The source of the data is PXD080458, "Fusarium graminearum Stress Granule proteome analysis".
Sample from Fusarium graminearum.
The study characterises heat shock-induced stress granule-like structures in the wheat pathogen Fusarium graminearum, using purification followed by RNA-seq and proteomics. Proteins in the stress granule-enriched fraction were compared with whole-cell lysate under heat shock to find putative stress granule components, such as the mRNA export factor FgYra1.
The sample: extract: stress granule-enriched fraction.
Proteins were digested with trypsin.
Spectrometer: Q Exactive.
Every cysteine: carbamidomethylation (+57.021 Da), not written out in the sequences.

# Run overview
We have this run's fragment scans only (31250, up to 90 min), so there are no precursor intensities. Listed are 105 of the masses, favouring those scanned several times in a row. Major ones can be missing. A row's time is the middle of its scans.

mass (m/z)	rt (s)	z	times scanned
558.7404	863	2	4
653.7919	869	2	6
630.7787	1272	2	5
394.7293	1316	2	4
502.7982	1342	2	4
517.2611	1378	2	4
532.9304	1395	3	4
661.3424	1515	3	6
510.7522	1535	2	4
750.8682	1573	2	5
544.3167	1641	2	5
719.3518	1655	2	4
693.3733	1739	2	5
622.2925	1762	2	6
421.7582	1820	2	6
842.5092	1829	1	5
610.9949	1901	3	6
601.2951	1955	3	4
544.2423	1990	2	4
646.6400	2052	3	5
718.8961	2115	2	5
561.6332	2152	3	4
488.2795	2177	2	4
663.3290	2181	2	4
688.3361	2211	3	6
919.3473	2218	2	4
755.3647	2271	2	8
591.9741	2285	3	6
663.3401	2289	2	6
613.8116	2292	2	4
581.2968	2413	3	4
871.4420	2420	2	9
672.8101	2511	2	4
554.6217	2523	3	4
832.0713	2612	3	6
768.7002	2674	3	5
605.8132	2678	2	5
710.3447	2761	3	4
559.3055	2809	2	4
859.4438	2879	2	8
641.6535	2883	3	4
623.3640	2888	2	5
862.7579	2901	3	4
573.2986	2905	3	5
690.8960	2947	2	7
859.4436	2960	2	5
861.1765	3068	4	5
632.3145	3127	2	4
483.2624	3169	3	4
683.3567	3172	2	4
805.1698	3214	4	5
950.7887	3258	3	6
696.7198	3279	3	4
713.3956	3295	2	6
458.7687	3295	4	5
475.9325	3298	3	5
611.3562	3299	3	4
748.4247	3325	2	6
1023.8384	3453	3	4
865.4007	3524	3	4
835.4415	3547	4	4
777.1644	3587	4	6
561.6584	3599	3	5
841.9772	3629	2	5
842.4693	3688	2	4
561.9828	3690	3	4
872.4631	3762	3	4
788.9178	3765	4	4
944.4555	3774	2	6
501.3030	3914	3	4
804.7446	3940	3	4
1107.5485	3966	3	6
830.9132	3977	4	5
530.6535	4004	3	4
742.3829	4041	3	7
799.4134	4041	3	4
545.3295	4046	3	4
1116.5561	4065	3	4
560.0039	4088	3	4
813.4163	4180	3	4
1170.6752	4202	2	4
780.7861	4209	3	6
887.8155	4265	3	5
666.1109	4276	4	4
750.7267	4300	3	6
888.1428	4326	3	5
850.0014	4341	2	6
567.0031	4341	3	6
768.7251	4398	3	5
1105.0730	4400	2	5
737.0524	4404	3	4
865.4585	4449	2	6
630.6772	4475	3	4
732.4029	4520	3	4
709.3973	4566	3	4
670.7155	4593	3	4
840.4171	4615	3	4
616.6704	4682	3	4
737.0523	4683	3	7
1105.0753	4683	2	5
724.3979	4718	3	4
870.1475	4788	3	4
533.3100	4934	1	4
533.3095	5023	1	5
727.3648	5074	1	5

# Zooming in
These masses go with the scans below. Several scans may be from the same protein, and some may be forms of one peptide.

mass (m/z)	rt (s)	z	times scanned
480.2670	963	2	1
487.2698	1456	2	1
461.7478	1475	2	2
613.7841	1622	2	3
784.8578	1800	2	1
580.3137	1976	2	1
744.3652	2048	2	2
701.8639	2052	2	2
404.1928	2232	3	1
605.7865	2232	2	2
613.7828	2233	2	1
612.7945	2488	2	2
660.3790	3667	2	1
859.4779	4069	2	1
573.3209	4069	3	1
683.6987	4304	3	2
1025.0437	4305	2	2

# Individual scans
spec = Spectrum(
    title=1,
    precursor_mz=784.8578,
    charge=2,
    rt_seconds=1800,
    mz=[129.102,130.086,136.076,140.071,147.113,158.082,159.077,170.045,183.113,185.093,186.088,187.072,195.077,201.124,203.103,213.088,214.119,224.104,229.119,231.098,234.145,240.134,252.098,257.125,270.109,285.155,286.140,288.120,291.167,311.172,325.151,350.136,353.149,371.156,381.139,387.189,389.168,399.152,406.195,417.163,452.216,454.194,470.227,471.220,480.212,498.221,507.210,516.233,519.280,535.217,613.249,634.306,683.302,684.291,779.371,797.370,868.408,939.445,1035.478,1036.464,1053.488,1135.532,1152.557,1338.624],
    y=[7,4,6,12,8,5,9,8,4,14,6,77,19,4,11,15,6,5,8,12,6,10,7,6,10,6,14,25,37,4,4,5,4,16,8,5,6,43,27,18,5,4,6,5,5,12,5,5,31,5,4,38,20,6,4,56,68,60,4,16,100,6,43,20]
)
Peak assignments: 1053.49 y10 | 187.07 int. GE | 868.41 y8 | 939.45 y9 | 797.37 y7 | 399.15 b4-18 | 1152.56 y11 | 634.31 y6 | 291.17 y3 | 519.28 y5 | 406.20 y4 | 288.12 b3 | 1338.62 y13 | 683.30 b7-18 | 417.16 b4 | 1036.46 y10-17 | 213.09 b2-18 | 286.14 int. GEV | 498.22 b5-18 | 231.10 b2 | 203.10 a2 | 270.11 b3-18 | 159.08 int. TG | 147.11 y1 | 229.12 int. EV | 129.10 y1-18 | 1135.53 y11-17 | 234.15 y2 | 684.29 b7-17 | 257.13 int. NAA | 470.23 y9^2+ | 186.09 int. NA | 389.17 y4-17 | 285.16 int. VNA | 136.08 imm. Y | 214.12 int. VN | 387.19 int. TGEV | 516.23 b5 | 350.14 int. AYD | 507.21 int. YDLD | 1035.48 y10-18 | 201.12 int. EV-28 | 613.25 b6-17 | 130.09 y1-17
Sequence: ETGEVNAAYDLDGSK
P(correct): 0.99

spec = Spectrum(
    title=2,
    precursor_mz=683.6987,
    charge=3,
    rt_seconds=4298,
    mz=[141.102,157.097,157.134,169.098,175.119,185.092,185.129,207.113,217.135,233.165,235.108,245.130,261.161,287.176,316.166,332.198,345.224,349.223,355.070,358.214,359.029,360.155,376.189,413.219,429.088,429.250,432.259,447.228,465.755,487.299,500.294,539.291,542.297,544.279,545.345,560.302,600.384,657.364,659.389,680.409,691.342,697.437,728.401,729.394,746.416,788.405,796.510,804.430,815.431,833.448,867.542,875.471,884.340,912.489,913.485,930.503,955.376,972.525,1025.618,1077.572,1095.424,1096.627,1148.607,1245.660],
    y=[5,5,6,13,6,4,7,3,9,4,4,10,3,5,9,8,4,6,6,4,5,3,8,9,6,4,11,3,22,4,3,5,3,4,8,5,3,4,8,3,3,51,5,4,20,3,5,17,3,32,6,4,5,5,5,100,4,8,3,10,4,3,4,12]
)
Peak assignments: 930.50 y9 | 833.45 y8 | 465.76 y9^2+ | 746.42 y7 | 804.43 b7 | 169.10 int. PA | 1245.66 y12 | 432.26 y4 | 245.13 int. PF | 1077.57 y10 | 217.14 int. PF-28 | 316.17 int. FPA | 413.22 int. PFPA | 659.39 y6 | 332.20 b3 | 972.53 b9 | 376.19 int. FLD | 545.35 y5 | 185.13 b2 | 175.12 y1 | 157.13 a2 | 157.10 int. PS-28 | 728.40 y7-18 | 913.49 y9-17 | 912.49 y9-18 | 560.30 b5 | 539.29 y10^2+ | 141.10 int. PA-28 | 185.09 int. PS | 1148.61 y11 | 729.39 y7-17 | 233.17 int. FL-28 | 657.36 b6 | 345.22 y3 | 360.16 int. DPF | 815.43 y8-18 | 447.23 int. AFLD | 542.30 b5-18 | 261.16 int. FL
Sequence: LAFLDPFPAFPSSNLSGLR
P(correct): 0.99

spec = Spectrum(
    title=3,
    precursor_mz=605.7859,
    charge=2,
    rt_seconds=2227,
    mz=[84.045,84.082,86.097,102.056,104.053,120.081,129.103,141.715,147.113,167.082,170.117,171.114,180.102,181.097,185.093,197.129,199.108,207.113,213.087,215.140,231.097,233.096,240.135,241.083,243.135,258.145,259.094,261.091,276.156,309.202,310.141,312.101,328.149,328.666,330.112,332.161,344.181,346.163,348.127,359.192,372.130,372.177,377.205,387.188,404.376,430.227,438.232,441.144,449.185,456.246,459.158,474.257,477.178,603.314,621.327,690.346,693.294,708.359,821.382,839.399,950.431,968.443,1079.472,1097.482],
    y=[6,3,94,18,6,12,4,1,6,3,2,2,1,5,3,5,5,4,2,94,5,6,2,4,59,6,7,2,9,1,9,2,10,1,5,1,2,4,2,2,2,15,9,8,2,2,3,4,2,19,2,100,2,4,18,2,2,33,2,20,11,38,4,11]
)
Peak assignments: 474.26 y4 | 86.10 imm. L/I | 215.14 a2 | 243.14 b2 | 968.44 y8 | 708.36 y6 | 839.40 y7 | 456.25 y4-18 | 621.33 y5 | 102.06 imm. E | 372.18 b3 | 120.08 imm. F | 950.43 y8-18 | 1097.48 y9 | 328.15 int. PTE | 276.16 y2 | 377.21 y3 | 310.14 int. PTE-18 | 259.09 int. EE | 104.05 imm. M | 258.15 y2-18 | 233.10 int. EM-28 | 147.11 y1 | 84.05 imm. E-18 | 231.10 int. TE | 199.11 int. PT | 181.10 int. PT-18 | 1079.47 y9-18 | 129.10 y1-18 | 241.08 int. EE-18 | 603.31 y5-18 | 84.08 imm. K-17 | 359.19 y3-18 | 821.38 y7-18 | 261.09 int. EM | 690.35 y6-18 | 171.11 int. PT-28 | 213.09 int. TE-18 | 344.18 a3 | 332.16 int. SFP
Sequence: LEEMSFPTEK
P(correct): 0.99

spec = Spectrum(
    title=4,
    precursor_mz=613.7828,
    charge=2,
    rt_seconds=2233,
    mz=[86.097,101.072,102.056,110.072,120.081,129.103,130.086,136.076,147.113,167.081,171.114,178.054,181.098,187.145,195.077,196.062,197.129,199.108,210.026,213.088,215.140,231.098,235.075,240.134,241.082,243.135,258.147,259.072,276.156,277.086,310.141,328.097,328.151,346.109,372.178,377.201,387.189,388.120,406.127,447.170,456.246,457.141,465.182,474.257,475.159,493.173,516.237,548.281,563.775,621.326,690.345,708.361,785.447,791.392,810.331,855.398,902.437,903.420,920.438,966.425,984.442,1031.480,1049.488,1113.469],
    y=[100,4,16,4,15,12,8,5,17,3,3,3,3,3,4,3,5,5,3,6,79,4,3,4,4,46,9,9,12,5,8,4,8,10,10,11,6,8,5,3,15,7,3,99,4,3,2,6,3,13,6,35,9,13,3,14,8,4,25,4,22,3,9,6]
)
Relative to scan 3, this peptide measures about 15.99 Da heavier. Recurring here: scan 3's b2, b3, y1, y2, y3, y4, y5 and y6. Moved by the same mass: scan 3's y7 to 855.40, y8 to 984.44, y9 to 1113.47.
Peak assignments: 86.10 imm. L/I | 474.26 y4 | 215.14 a2 | 243.14 b2 | 708.36 y6 | 920.44 y8-64 | 984.44 y8 | 147.11 y1 | 102.06 imm. E | 456.25 y4-18 | 120.08 imm. F | 855.40 y7 | 621.33 y5 | 791.39 y7-64 | 276.16 y2 | 129.10 y1-18 | 377.20 y3 | 372.18 b3 | 1049.49 y9-64 | 258.15 y2-18 | 130.09 y1-17 | 388.12 int. EEM[Oxidation]-18 | 328.15 int. PTE | 310.14 int. PTE-18 | 1113.47 y9 | 213.09 int. TE-18 | 690.35 y6-18 | 199.11 int. PT | 277.09 int. EM[Oxidation] | 406.13 int. EEM[Oxidation] | 966.43 y8-18 | 231.10 int. TE | 171.11 int. PT-28 | 181.10 int. PT-18 | 235.08 int. M[Oxidation]S
Sequence: LEEM[Oxidation]SFPTEK
P(correct): 0.99

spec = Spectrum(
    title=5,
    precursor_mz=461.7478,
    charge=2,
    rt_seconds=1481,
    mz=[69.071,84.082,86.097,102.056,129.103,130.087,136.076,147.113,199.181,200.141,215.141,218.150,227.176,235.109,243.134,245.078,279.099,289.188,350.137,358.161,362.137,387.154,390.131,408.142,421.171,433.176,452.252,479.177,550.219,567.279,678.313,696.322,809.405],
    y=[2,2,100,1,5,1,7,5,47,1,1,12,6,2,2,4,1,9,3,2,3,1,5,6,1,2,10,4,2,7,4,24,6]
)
Peak assignments: 86.10 imm. L/I | 199.18 a2 | 696.32 y6 | 218.15 y2 | 452.25 y4 | 289.19 y3 | 136.08 imm. Y | 567.28 y5 | 809.41 y7 | 227.18 b2 | 408.14 int. EDY | 390.13 int. EDY-18 | 129.10 y1-18 | 147.11 y1 | 245.08 int. ED | 678.31 y6-18 | 479.18 int. EDYA | 350.14 int. DYA | 243.13 int. IE | 84.08 imm. K-17 | 358.16 int. IED | 235.11 int. YA | 215.14 int. IE-28 | 130.09 y1-17 | 200.14 y2-18 | 279.10 int. DY | 421.17 int. DYAA | 102.06 imm. E
Sequence: LIEDYAAK
P(correct): 0.99

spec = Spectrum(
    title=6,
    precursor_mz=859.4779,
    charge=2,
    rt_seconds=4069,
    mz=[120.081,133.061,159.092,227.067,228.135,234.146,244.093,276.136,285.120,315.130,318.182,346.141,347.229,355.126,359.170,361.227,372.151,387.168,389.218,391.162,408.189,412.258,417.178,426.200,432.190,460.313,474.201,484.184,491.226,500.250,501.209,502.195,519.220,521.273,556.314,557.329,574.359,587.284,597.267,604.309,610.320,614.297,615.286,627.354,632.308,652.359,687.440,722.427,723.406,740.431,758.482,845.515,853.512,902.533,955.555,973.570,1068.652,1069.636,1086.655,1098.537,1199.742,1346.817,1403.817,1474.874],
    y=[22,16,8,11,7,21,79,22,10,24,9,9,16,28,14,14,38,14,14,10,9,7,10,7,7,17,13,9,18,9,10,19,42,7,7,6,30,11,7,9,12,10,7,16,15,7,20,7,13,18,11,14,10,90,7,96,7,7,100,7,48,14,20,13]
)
Peak assignments: 1086.66 y11 | 973.57 y10 | 902.53 y9 | 244.09 b2 | 1199.74 y12 | 519.22 b5 | 372.15 b4 | 574.36 y5 | 355.13 b4-17 | 315.13 b3 | 120.08 imm. F | 276.14 int. AGF | 234.15 y2 | 1403.82 y14 | 687.44 y6 | 502.20 b5-17 | 491.23 a5 | 460.31 y4 | 347.23 y3 | 632.31 b6 | 389.22 int. AGFI | 845.52 y8 | 1346.82 y13 | 1474.87 y15 | 227.07 b2-17 | 758.48 y7 | 614.30 b6-18 | 501.21 b5-18 | 604.31 a6 | 318.18 int. GFI | 1069.64 y11-17 | 1068.65 y11-18 | 615.29 b6-17 | 228.14 int. LN | 955.56 y10-18 | 412.26 int. ALNL | 557.33 y5-17
Sequence: DQAGFILAGSALNLLSK
P(correct): 0.99

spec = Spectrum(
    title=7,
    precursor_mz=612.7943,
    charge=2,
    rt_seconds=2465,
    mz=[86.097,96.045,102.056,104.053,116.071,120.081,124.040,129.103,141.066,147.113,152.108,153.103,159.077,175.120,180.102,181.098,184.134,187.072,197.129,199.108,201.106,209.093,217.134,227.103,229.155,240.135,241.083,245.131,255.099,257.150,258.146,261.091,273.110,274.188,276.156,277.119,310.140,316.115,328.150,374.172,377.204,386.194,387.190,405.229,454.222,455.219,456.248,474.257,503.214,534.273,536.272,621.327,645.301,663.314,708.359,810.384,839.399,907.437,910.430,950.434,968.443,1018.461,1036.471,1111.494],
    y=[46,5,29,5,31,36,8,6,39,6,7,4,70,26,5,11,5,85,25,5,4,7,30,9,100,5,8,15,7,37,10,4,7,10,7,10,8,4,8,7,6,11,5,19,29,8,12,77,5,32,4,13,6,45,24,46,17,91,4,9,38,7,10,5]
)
Against scan 3, the neutral mass is about 14.02 Da heavier. Recurring here: that scan's y1, y2, y3, y4, y5, y6, y7 and y8. Moved by the same mass: scan 3's b2 to 257.15, b3 to 386.19, y9 to 1111.49.
Peak assignments: 229.16 a2 | 474.26 y4 | 86.10 imm. L/I | 968.44 y8 | 257.15 b2 | 120.08 imm. F | 102.06 imm. E | 708.36 y6 | 839.40 y7 | 621.33 y5 | 456.25 y4-18 | 386.19 b3 | 258.15 y2-18 | 950.43 y8-18 | 310.14 int. PTE-18 | 328.15 int. PTE | 276.16 y2 | 377.20 y3 | 147.11 y1 | 129.10 y1-18 | 104.05 imm. M | 1111.49 y9
Sequence: LE[Methyl]EMSFPTEK
P(correct): 0.90

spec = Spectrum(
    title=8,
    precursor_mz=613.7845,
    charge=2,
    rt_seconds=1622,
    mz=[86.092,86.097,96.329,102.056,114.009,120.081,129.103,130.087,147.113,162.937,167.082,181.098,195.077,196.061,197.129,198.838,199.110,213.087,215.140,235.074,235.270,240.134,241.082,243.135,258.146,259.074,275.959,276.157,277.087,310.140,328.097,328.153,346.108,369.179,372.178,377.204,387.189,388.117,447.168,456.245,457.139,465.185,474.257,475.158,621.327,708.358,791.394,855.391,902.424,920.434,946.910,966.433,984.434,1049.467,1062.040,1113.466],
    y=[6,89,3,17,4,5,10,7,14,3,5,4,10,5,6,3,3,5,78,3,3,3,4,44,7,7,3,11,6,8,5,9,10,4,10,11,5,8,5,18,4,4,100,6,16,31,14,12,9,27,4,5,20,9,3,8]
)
The same precursor as scan 4, but 10 min earlier. Shared peaks include that scan's y1, y2, y3, y4, y5, y6, y7 and y8.
Peak assignments: 474.26 y4 | 86.10 imm. L/I | 215.14 a2 | 243.14 b2 | 708.36 y6 | 920.43 y8-64 | 984.43 y8 | 456.25 y4-18 | 102.06 imm. E | 621.33 y5 | 147.11 y1 | 791.39 y7-64 | 855.39 y7 | 377.20 y3 | 276.16 y2 | 372.18 b3 | 129.10 y1-18 | 328.15 int. PTE | 310.14 int. PTE-18 | 130.09 y1-17 | 258.15 y2-18 | 259.07 int. EM[Oxidation]-18 | 277.09 int. EM[Oxidation] | 966.43 y8-18 | 120.08 imm. F | 181.10 int. PT-18 | 199.11 int. PT | 235.07 int. M[Oxidation]S
Sequence: LEEM[Oxidation]SFPTEK
P(correct): 0.99

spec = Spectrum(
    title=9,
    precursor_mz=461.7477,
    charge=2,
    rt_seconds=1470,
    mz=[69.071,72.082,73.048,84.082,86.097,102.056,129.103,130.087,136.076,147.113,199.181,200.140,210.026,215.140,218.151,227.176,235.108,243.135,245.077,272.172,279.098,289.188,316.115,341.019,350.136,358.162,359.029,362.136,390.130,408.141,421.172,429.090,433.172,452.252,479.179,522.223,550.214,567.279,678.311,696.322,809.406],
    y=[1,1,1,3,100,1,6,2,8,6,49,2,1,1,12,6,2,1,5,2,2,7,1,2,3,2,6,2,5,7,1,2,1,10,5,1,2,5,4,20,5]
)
Same precursor as scan 5 and at about the same time. Shared peaks include scan 5's b2, y1, y2, y3, y4, y5, y6 and y7.
Peak assignments: 86.10 imm. L/I | 199.18 a2 | 696.32 y6 | 218.15 y2 | 452.25 y4 | 136.08 imm. Y | 289.19 y3 | 408.14 int. EDY | 147.11 y1 | 227.18 b2 | 129.10 y1-18 | 390.13 int. EDY-18 | 567.28 y5 | 809.41 y7 | 479.18 int. EDYA | 245.08 int. ED | 678.31 y6-18 | 350.14 int. DYA | 84.08 imm. K-17 | 130.09 y1-17 | 235.11 int. YA | 358.16 int. IED | 200.14 y2-18 | 279.10 int. DY | 421.17 int. DYAA | 215.14 int. IE-28 | 243.14 int. IE | 102.06 imm. E
Sequence: LIEDYAAK
P(correct): 0.99

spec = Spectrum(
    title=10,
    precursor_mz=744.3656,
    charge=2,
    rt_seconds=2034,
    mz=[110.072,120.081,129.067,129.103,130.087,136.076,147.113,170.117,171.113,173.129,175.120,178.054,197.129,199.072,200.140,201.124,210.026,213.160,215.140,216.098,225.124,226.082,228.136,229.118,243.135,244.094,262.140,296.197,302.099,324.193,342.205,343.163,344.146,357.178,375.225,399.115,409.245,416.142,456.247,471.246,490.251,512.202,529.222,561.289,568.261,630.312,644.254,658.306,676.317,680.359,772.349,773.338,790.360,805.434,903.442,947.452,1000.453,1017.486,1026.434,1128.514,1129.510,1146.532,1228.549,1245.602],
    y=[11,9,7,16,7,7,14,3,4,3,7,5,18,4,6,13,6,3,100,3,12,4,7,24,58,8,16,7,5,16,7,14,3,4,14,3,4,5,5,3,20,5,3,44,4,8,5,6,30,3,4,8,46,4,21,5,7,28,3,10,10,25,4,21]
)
Peak assignments: no ion series assigned
Sequence: not identified
Some peaks fit a peptide that may have been co-isolated: EIVENLNNADLDK, charge 2, m/z 743.87; its peaks: 147.11 y1 | 243.14 b2 | 262.14 y2 | 342.21 b3 | 375.23 y3 | 471.25 b4 | 490.25 y4 | 561.29 y5

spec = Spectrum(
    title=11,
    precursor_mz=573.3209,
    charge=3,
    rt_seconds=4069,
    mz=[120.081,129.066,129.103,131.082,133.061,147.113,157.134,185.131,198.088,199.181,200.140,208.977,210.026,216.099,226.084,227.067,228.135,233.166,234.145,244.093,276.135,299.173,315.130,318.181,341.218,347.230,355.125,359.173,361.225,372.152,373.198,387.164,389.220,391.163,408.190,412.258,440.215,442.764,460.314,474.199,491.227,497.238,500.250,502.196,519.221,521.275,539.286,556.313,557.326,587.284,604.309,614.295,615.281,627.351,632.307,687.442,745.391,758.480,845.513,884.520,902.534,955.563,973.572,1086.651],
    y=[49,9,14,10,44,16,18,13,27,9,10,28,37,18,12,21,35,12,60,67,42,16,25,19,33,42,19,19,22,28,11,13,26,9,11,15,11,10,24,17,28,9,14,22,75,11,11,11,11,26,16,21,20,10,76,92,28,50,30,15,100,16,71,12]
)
Same neutral mass as scan 6, in a different charge state and at about the same time. Recurring here: that scan's y3, y4, y6, y7, y8, y9, y10 and y11.
Peak assignments: 902.53 y9 | 687.44 y6 | 632.31 b6 | 519.22 b5 | 973.57 y10 | 244.09 b2 | 234.15 y2 | 758.48 y7 | 120.08 imm. F | 347.23 y3 | 276.14 int. AGF | 228.14 int. LN | 341.22 int. LNL | 845.51 y8 | 745.39 b7 | 491.23 a5 | 372.15 b4 | 389.22 int. AGFI | 315.13 b3 | 460.31 y4 | 502.20 b5-17 | 227.07 b2-17 | 614.30 b6-18 | 615.28 b6-17 | 355.13 b4-17 | 318.18 int. GFI | 157.13 int. LA-28 | 216.10 a2 | 955.56 y10-18 | 604.31 a6 | 299.17 int. ALN | 147.11 y1 | 412.26 int. ALNL | 884.52 y9-18 | 129.10 y1-18 | 185.13 int. LA | 226.08 b2-18 | 1086.65 y11 | 557.33 y5-17 | 442.76 y9-18^2+ | 200.14 int. LN-28 | 129.07 int. AG
Sequence: DQAGFILAGSALNLLSK
P(correct): 0.99

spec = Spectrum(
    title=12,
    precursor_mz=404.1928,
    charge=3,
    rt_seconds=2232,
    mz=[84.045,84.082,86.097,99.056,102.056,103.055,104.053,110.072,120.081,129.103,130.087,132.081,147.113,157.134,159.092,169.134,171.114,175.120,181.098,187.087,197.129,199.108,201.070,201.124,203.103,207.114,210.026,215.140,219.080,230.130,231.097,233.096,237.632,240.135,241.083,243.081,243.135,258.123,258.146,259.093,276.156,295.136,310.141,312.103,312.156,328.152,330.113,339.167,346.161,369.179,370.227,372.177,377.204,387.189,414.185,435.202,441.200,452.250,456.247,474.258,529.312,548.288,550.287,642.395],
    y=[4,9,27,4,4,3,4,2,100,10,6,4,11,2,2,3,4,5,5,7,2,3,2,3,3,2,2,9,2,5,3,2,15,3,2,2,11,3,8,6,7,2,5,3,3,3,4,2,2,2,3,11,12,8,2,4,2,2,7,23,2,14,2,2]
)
The same neutral mass as scan 3, at another charge and at about the same time. The peaks in common include that scan's b2, b3, y1, y2, y3 and y4.
Peak assignments: 120.08 imm. F | 86.10 imm. L/I | 474.26 y4 | 237.63 y4^2+ | 377.20 y3 | 243.14 b2 | 372.18 b3 | 147.11 y1 | 129.10 y1-18 | 215.14 a2 | 84.08 imm. K-17 | 258.15 y2-18 | 276.16 y2 | 456.25 y4-18 | 259.09 int. EE | 130.09 y1-17 | 181.10 int. PT-18 | 310.14 int. PTE-18 | 102.06 imm. E | 104.05 imm. M | 171.11 int. PT-28 | 84.05 imm. E-18 | 199.11 int. PT | 231.10 int. TE | 203.10 int. TE-28 | 328.15 int. PTE | 201.07 int. MS-18 | 241.08 int. EE-18 | 219.08 int. MS
Sequence: LEEMSFPTEK
P(correct): 0.99

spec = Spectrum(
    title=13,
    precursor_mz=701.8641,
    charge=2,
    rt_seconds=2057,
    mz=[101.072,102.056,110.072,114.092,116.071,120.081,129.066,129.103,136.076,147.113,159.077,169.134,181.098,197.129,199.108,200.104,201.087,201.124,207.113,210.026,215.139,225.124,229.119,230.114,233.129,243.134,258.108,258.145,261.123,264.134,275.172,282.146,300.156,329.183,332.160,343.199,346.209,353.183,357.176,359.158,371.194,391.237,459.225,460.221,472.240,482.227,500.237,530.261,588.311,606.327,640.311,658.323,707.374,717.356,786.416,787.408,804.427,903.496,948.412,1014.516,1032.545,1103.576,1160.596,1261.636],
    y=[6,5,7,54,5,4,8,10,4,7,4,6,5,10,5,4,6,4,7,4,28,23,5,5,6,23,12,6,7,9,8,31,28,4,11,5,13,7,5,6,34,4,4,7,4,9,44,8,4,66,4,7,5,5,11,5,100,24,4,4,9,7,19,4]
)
Peak assignments: 804.43 y7 | 606.33 y5 | 114.09 a1 | 500.24 b5 | 371.19 b4 | 282.15 b3-18 | 300.16 b3 | 215.14 a2 | 903.50 y8 | 225.12 b2-18 | 243.13 b2 | 1160.60 y11 | 346.21 y3 | 258.11 int. GAE | 332.16 int. PYA | 786.42 y7-18 | 197.13 int. VP | 129.10 y1-18 | 482.23 b5-18 | 1032.55 y9 | 530.26 int. PTPYA | 129.07 int. GA | 275.17 y2 | 460.22 int. PYAQ | 353.18 b4-18 | 658.32 int. PTPYAQ | 261.12 int. PY | 147.11 y1 | 1103.58 y10 | 169.13 int. VP-28 | 359.16 int. TGAE | 101.07 imm. Q | 201.09 int. AE | 258.15 y2-17 | 233.13 int. PY-28 | 230.11 int. TGA | 199.11 int. PT | 707.37 y6 | 343.20 a4 | 181.10 int. PT-18 | 102.06 imm. E | 787.41 y7-17 | 229.12 int. EV | 357.18 int. GAEV | 136.08 imm. Y | 201.12 int. EV-28 | 472.24 a5 | 459.23 int. PTPY | 159.08 int. TG | 1261.64 y12 | 200.10 int. AQ | 329.18 y3-17
Sequence: [Acetyl]-VTGAEVPTPYAQK
P(correct): 0.90

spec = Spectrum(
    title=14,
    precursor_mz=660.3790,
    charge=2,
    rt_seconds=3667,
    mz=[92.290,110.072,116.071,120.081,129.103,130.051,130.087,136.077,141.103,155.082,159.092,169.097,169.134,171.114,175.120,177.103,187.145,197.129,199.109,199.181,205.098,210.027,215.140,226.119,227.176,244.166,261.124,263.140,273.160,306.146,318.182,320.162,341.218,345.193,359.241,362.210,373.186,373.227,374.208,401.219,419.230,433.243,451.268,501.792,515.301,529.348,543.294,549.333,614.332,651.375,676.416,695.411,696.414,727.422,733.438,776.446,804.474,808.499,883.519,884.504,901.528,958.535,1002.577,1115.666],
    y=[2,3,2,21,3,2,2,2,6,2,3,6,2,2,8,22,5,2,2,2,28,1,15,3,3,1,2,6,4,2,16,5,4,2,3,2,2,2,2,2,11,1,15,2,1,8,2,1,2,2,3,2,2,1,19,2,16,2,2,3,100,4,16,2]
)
Peak assignments: 901.53 y9 | 205.10 b2 | 177.10 a2 | 120.08 imm. F | 733.44 y7 | 804.47 y8 | 1002.58 y10 | 318.18 b3 | 215.14 int. LT | 451.27 y9^2+ | 419.23 b4 | 529.35 y5 | 175.12 y1 | 169.10 int. PA | 141.10 int. PA-28 | 187.15 int. LT-28 | 884.50 y9-17 | 676.42 y6 | 226.12 int. PAG | 359.24 y3 | 401.22 b4-18 | 362.21 int. FLT | 501.79 y10^2+ | 1115.67 y11 | 197.13 int. LT-18 | 199.11 int. TP | 373.19 int. PAGF | 651.38 precursor-18^2+ | 171.11 int. GI | 543.29 int. PAGFGI | 549.33 y11-18^2+
Sequence: GFLTPAGFGIALR
P(correct): 0.99

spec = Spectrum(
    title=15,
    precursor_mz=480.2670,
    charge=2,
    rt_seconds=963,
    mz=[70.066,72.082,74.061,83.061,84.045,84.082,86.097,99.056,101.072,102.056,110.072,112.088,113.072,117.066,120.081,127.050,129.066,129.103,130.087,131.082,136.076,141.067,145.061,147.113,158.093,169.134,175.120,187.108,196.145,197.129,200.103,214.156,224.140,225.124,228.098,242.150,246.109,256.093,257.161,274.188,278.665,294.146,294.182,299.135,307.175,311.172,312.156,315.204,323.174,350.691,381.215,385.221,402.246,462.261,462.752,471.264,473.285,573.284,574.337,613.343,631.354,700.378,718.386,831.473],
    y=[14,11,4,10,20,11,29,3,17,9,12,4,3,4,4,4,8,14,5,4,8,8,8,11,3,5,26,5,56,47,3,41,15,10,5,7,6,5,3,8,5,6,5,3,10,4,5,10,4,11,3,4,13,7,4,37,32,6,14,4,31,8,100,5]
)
Peak assignments: 718.39 y7 | 214.16 a2 | 471.26 precursor-18^2+ | 473.29 y4 | 631.35 y6 | 86.10 imm. L/I | 175.12 y1 | 84.05 imm. Q-17 | 101.07 a1 | 224.14 b2-18 | 574.34 y5 | 402.25 y3 | 72.08 imm. V | 350.69 y7-18^2+ | 307.18 y6-18^2+ | 225.12 b2-17 | 145.06 int. SG | 274.19 y2 | 700.38 y7-18 | 242.15 b2 | 246.11 int. SGT | 278.67 y5-18^2+ | 228.10 int. SGT-18 | 831.47 y8 | 312.16 b3-17 | 127.05 int. SG-18 | 112.09 imm. R-17 | 74.06 imm. T | 385.22 y3-17 | 117.07 int. SG-28 | 311.17 b3-18 | 613.34 y6-18 | 200.10 int. AQ | 158.09 y1-17 | 257.16 y2-17
Sequence: QLSGTAQVR
P(correct): 0.99

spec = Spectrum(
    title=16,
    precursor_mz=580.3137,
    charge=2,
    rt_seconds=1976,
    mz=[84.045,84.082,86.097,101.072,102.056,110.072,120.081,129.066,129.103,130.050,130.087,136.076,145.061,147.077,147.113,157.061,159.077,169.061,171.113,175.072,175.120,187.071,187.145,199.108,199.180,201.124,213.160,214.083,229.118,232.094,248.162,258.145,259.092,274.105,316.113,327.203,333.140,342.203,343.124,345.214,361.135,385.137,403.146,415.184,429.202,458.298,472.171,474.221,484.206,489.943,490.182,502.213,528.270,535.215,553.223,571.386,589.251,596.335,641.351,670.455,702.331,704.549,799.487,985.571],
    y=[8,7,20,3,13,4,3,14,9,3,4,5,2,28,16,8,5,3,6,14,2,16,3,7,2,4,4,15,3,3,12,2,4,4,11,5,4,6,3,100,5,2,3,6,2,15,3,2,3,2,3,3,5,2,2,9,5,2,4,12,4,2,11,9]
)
Peak assignments: 345.21 y3 | 147.08 a2 | 86.10 imm. L/I | 147.11 y1 | 187.07 int. GE | 458.30 y4 | 214.08 b3-18 | 175.07 b2 | 102.06 imm. E | 248.16 y2 | 670.46 y6 | 799.49 y7 | 316.11 int. GEE | 571.39 y5 | 129.10 y1-18 | 985.57 y9 | 84.05 imm. E-18 | 157.06 b2-18 | 199.11 int. PT | 84.08 imm. K-17 | 171.11 int. PT-28 | 342.20 int. EVL | 415.18 int. GEEV | 327.20 y3-18 | 159.08 int. GE-28 | 361.14 b4 | 589.25 b6 | 259.09 int. EE | 333.14 a4 | 201.12 int. EV-28 | 274.11 int. SGE | 130.09 y1-17 | 702.33 b7 | 213.16 int. VL | 169.06 int. GE-18 | 229.12 int. EV | 403.15 int. SGEE | 490.18 b5 | 343.12 b4-18 | 232.09 b3 | 472.17 b5-18 | 145.06 int. SG
Sequence: SSGEEVLIPTK
P(correct): 0.99

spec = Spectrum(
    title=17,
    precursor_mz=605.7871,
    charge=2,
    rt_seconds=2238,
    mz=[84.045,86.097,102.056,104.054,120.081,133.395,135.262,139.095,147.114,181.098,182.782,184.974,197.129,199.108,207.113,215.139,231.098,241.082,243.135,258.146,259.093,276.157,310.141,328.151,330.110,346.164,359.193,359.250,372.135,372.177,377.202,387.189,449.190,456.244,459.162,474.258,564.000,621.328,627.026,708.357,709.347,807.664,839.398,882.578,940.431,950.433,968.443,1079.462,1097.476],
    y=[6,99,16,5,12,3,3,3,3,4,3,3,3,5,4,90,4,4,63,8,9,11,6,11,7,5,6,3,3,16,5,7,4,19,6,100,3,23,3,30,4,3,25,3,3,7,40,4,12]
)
The same precursor as scan 3 and at about the same time. Recurring here: scan 3's y2, y3, y4, y5, y6, y7, y8 and y9.
Peak assignments: 474.26 y4 | 86.10 imm. L/I | 215.14 a2 | 243.14 b2 | 968.44 y8 | 708.36 y6 | 839.40 y7 | 621.33 y5 | 456.24 y4-18 | 372.18 b3 | 102.06 imm. E | 120.08 imm. F | 1097.48 y9 | 276.16 y2 | 328.15 int. PTE | 259.09 int. EE | 258.15 y2-18 | 950.43 y8-18 | 84.05 imm. E-18 | 310.14 int. PTE-18 | 359.19 y3-18 | 377.20 y3 | 104.05 imm. M | 199.11 int. PT | 181.10 int. PT-18 | 231.10 int. TE | 241.08 int. EE-18 | 147.11 y1
Sequence: LEEMSFPTEK
P(correct): 0.99

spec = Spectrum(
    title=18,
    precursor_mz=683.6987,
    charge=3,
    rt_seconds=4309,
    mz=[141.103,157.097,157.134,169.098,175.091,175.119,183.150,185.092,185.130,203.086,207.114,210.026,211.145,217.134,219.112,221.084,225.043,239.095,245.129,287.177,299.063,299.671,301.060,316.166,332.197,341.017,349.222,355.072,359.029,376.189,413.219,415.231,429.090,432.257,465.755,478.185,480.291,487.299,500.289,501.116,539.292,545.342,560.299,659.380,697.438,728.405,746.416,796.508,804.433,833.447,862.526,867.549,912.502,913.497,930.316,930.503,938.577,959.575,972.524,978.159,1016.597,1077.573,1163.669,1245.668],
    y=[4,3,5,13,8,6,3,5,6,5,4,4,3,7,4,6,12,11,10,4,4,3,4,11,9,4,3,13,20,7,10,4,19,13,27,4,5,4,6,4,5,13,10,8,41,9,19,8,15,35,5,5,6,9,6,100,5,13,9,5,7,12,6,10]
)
The same precursor as scan 2 and at about the same time. Recurring here: that scan's y6, y7, y8, y9, y9^2+, y10, y10^2+ and y12.
Peak assignments: 930.50 y9 | 833.45 y8 | 465.76 y9^2+ | 746.42 y7 | 804.43 b7 | 432.26 y4 | 545.34 y5 | 169.10 int. PA | 1077.57 y10 | 316.17 int. FPA | 1245.67 y12 | 245.13 int. PF | 413.22 int. PFPA | 560.30 b5 | 972.52 b9 | 332.20 b3 | 728.41 y7-18 | 659.38 y6 | 217.13 int. PF-28 | 376.19 int. FLD | 175.12 y1 | 185.13 b2 | 912.50 y9-18 | 539.29 y10^2+ | 185.09 int. PS | 157.13 a2 | 141.10 int. PA-28 | 219.11 int. AF | 415.23 y4-17 | 157.10 int. PS-28
Sequence: LAFLDPFPAFPSSNLSGLR
P(correct): 0.99

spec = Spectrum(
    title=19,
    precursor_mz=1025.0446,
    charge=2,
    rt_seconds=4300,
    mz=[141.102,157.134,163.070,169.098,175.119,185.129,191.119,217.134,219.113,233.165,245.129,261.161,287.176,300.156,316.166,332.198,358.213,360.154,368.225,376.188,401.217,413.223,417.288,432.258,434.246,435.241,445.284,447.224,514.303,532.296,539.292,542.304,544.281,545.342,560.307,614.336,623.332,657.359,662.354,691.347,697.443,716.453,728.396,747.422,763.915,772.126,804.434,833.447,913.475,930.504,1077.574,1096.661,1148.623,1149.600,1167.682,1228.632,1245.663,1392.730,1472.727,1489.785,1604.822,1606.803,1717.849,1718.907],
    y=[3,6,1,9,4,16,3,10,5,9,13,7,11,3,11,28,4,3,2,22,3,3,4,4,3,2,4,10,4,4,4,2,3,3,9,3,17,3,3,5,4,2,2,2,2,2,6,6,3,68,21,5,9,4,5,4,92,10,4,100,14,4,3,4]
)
Same neutral mass as scan 2, at another charge and at about the same time. The peaks in common include scan 2's y4, y5, y8, y9, y10, y10^2+, y11 and y12.
Peak assignments: 1489.79 y14 | 1245.66 y12 | 930.50 y9 | 332.20 b3 | 376.19 int. FLD | 1077.57 y10 | 623.33 y12^2+ | 185.13 b2 | 1604.82 y15 | 245.13 int. PF | 316.17 int. FPA | 1392.73 y13 | 447.22 int. AFLD | 217.13 int. PF-28 | 169.10 int. PA | 233.17 int. FL-28 | 1148.62 y11 | 560.31 b5 | 261.16 int. FL | 157.13 a2 | 833.45 y8 | 804.43 b7 | 219.11 int. AF | 175.12 y1 | 539.29 y10^2+ | 1228.63 y12-17 | 445.28 b4 | 417.29 a4 | 432.26 y4 | 545.34 y5 | 413.22 int. PFPA | 913.48 y9-17 | 657.36 b6 | 141.10 int. PA-28 | 191.12 int. AF-28 | 360.15 int. DPF | 614.34 y12-18^2+ | 728.40 y7-18 | 542.30 b5-18
Sequence: LAFLDPFPAFPSSNLSGLR
P(correct): 0.99

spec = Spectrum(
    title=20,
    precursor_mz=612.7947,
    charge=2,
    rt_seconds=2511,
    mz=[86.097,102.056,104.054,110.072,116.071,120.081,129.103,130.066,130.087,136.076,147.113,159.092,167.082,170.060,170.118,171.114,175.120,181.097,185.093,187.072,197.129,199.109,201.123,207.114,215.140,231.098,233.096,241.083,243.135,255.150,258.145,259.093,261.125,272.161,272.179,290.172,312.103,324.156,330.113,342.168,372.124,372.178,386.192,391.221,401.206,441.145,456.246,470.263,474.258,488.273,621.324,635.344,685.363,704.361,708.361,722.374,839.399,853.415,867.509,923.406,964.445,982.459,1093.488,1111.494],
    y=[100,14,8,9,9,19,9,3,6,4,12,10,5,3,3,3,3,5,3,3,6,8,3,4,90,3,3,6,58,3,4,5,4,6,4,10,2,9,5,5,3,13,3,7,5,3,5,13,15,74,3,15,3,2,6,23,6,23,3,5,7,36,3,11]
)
Compared with scan 17, the neutral mass is about 14.02 Da heavier. Shared peaks include scan 17's b2, b3 and y1. Shifted by that mass: that scan's y2 to 290.17, y3 to 391.22, y4 to 488.27, y5 to 635.34, y6 to 722.37.
Peak assignments: 86.10 imm. L/I | 215.14 a2 | 488.27 y4 | 243.14 b2 | 982.46 y8 | 722.37 y6 | 853.42 y7 | 120.08 imm. F | 635.34 y5 | 102.06 imm. E | 470.26 y4-18 | 372.18 b3 | 147.11 y1 | 1111.49 y9 | 290.17 y2 | 129.10 y1-18 | 324.16 int. PTE[Methyl]-18 | 199.11 int. PT | 104.05 imm. M | 964.45 y8-18 | 391.22 y3 | 272.16 y2-18 | 130.09 y1-17 | 241.08 int. EE-18 | 342.17 int. PTE[Methyl] | 259.09 int. EE | 181.10 int. PT-18 | 1093.49 y9-18 | 171.11 int. PT-28 | 231.10 int. EE-28 | 704.36 y6-18
Sequence: LEEMSFPTE[Methyl]K
P(correct): 0.90

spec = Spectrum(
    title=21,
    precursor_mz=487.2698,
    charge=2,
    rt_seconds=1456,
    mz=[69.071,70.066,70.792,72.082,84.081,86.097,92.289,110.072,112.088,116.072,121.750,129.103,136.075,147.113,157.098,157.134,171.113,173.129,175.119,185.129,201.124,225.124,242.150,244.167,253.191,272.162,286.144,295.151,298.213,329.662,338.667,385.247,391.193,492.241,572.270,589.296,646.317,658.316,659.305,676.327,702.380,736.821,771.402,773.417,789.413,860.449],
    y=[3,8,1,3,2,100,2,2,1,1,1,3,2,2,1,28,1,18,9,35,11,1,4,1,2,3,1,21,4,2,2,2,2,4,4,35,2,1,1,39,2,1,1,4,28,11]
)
Peak assignments: 86.10 imm. L/I | 676.33 y6 | 589.30 y5 | 185.13 b2 | 157.13 a2 | 789.41 y7 | 295.15 y5^2+ | 173.13 int. IS-28 | 201.12 int. IS | 860.45 y8 | 175.12 y1 | 70.07 imm. P | 572.27 y5-17 | 492.24 y4 | 298.21 b3 | 272.16 int. AIS | 391.19 y3 | 338.67 y6^2+ | 385.25 b4 | 329.66 y6-18^2+ | 658.32 y6-18 | 659.31 y6-17 | 771.40 y7-18 | 112.09 imm. R-17 | 286.14 y5-18^2+
Sequence: IAISPTSER
P(correct): 0.99

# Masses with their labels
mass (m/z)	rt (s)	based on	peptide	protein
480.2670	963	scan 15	QLSGTAQVR	UBA/TS-N domain-containing protein (A0A2H3HDQ6)
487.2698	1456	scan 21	IAISPTSER	Nuclear pore complex protein Nup85 (A0A4E9DLM9)
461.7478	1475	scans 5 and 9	LIEDYAAK	pyruvate dehydrogenase (acetyl-transferring) (A0A4U9F3K9)
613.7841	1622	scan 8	LEEM[Oxidation]SFPTEK	pyruvate dehydrogenase (acetyl-transferring) (A0A4U9F3K9)
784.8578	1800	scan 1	ETGEVNAAYDLDGSK	Nuclear pore complex protein Nup85 (A0A4E9DLM9)
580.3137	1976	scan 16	SSGEEVLIPTK	Nuclear pore complex protein Nup85 (A0A4E9DLM9)
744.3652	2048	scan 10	unlabelled	-
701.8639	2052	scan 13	[Acetyl]-VTGAEVPTPYAQK	pyruvate dehydrogenase (acetyl-transferring) (A0A4U9F3K9)
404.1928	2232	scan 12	LEEMSFPTEK	pyruvate dehydrogenase (acetyl-transferring) (A0A4U9F3K9)
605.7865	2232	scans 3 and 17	LEEMSFPTEK	pyruvate dehydrogenase (acetyl-transferring) (A0A4U9F3K9)
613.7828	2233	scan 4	LEEM[Oxidation]SFPTEK	pyruvate dehydrogenase (acetyl-transferring) (A0A4U9F3K9)
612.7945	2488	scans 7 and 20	LEEMSFPTE[Methyl]K	pyruvate dehydrogenase (acetyl-transferring) (A0A4U9F3K9)
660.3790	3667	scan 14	GFLTPAGFGIALR	UBA/TS-N domain-containing protein (A0A2H3HDQ6)
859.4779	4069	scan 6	DQAGFILAGSALNLLSK	Nuclear pore complex protein Nup85 (A0A4E9DLM9)
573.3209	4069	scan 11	DQAGFILAGSALNLLSK	Nuclear pore complex protein Nup85 (A0A4E9DLM9)
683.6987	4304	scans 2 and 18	LAFLDPFPAFPSSNLSGLR	Nuclear pore complex protein Nup85 (A0A4E9DLM9)
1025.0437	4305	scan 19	LAFLDPFPAFPSSNLSGLR	Nuclear pore complex protein Nup85 (A0A4E9DLM9)

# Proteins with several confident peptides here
- Scans 1, 2, 6, 11, 16, 18, 19 and 21: 5 peptides of Nuclear pore complex protein Nup85 (FUG_LOCUS35099, A0A4E9DLM9, Gibberella zeae). These scans cover residues 1659-1686, 1728-1742, 1850-1860 and 1866-1882 of its 1884 residues.
- Scans 3, 4, 5, 7, 8, 9, 12, 13, 17 and 20: 3 peptides of pyruvate dehydrogenase (acetyl-transferring) (FUG_LOCUS540531, A0A4U9F3K9, Gibberella zeae). These scans cover residues 352-382 of its 1664 residues.
- Scans 14 and 15: 2 peptides of UBA/TS-N domain-containing protein (FUG_LOCUS336988, A0A2H3HDQ6, Gibberella zeae). These scans cover residues 66-78 and 258-266 of its 1250 residues.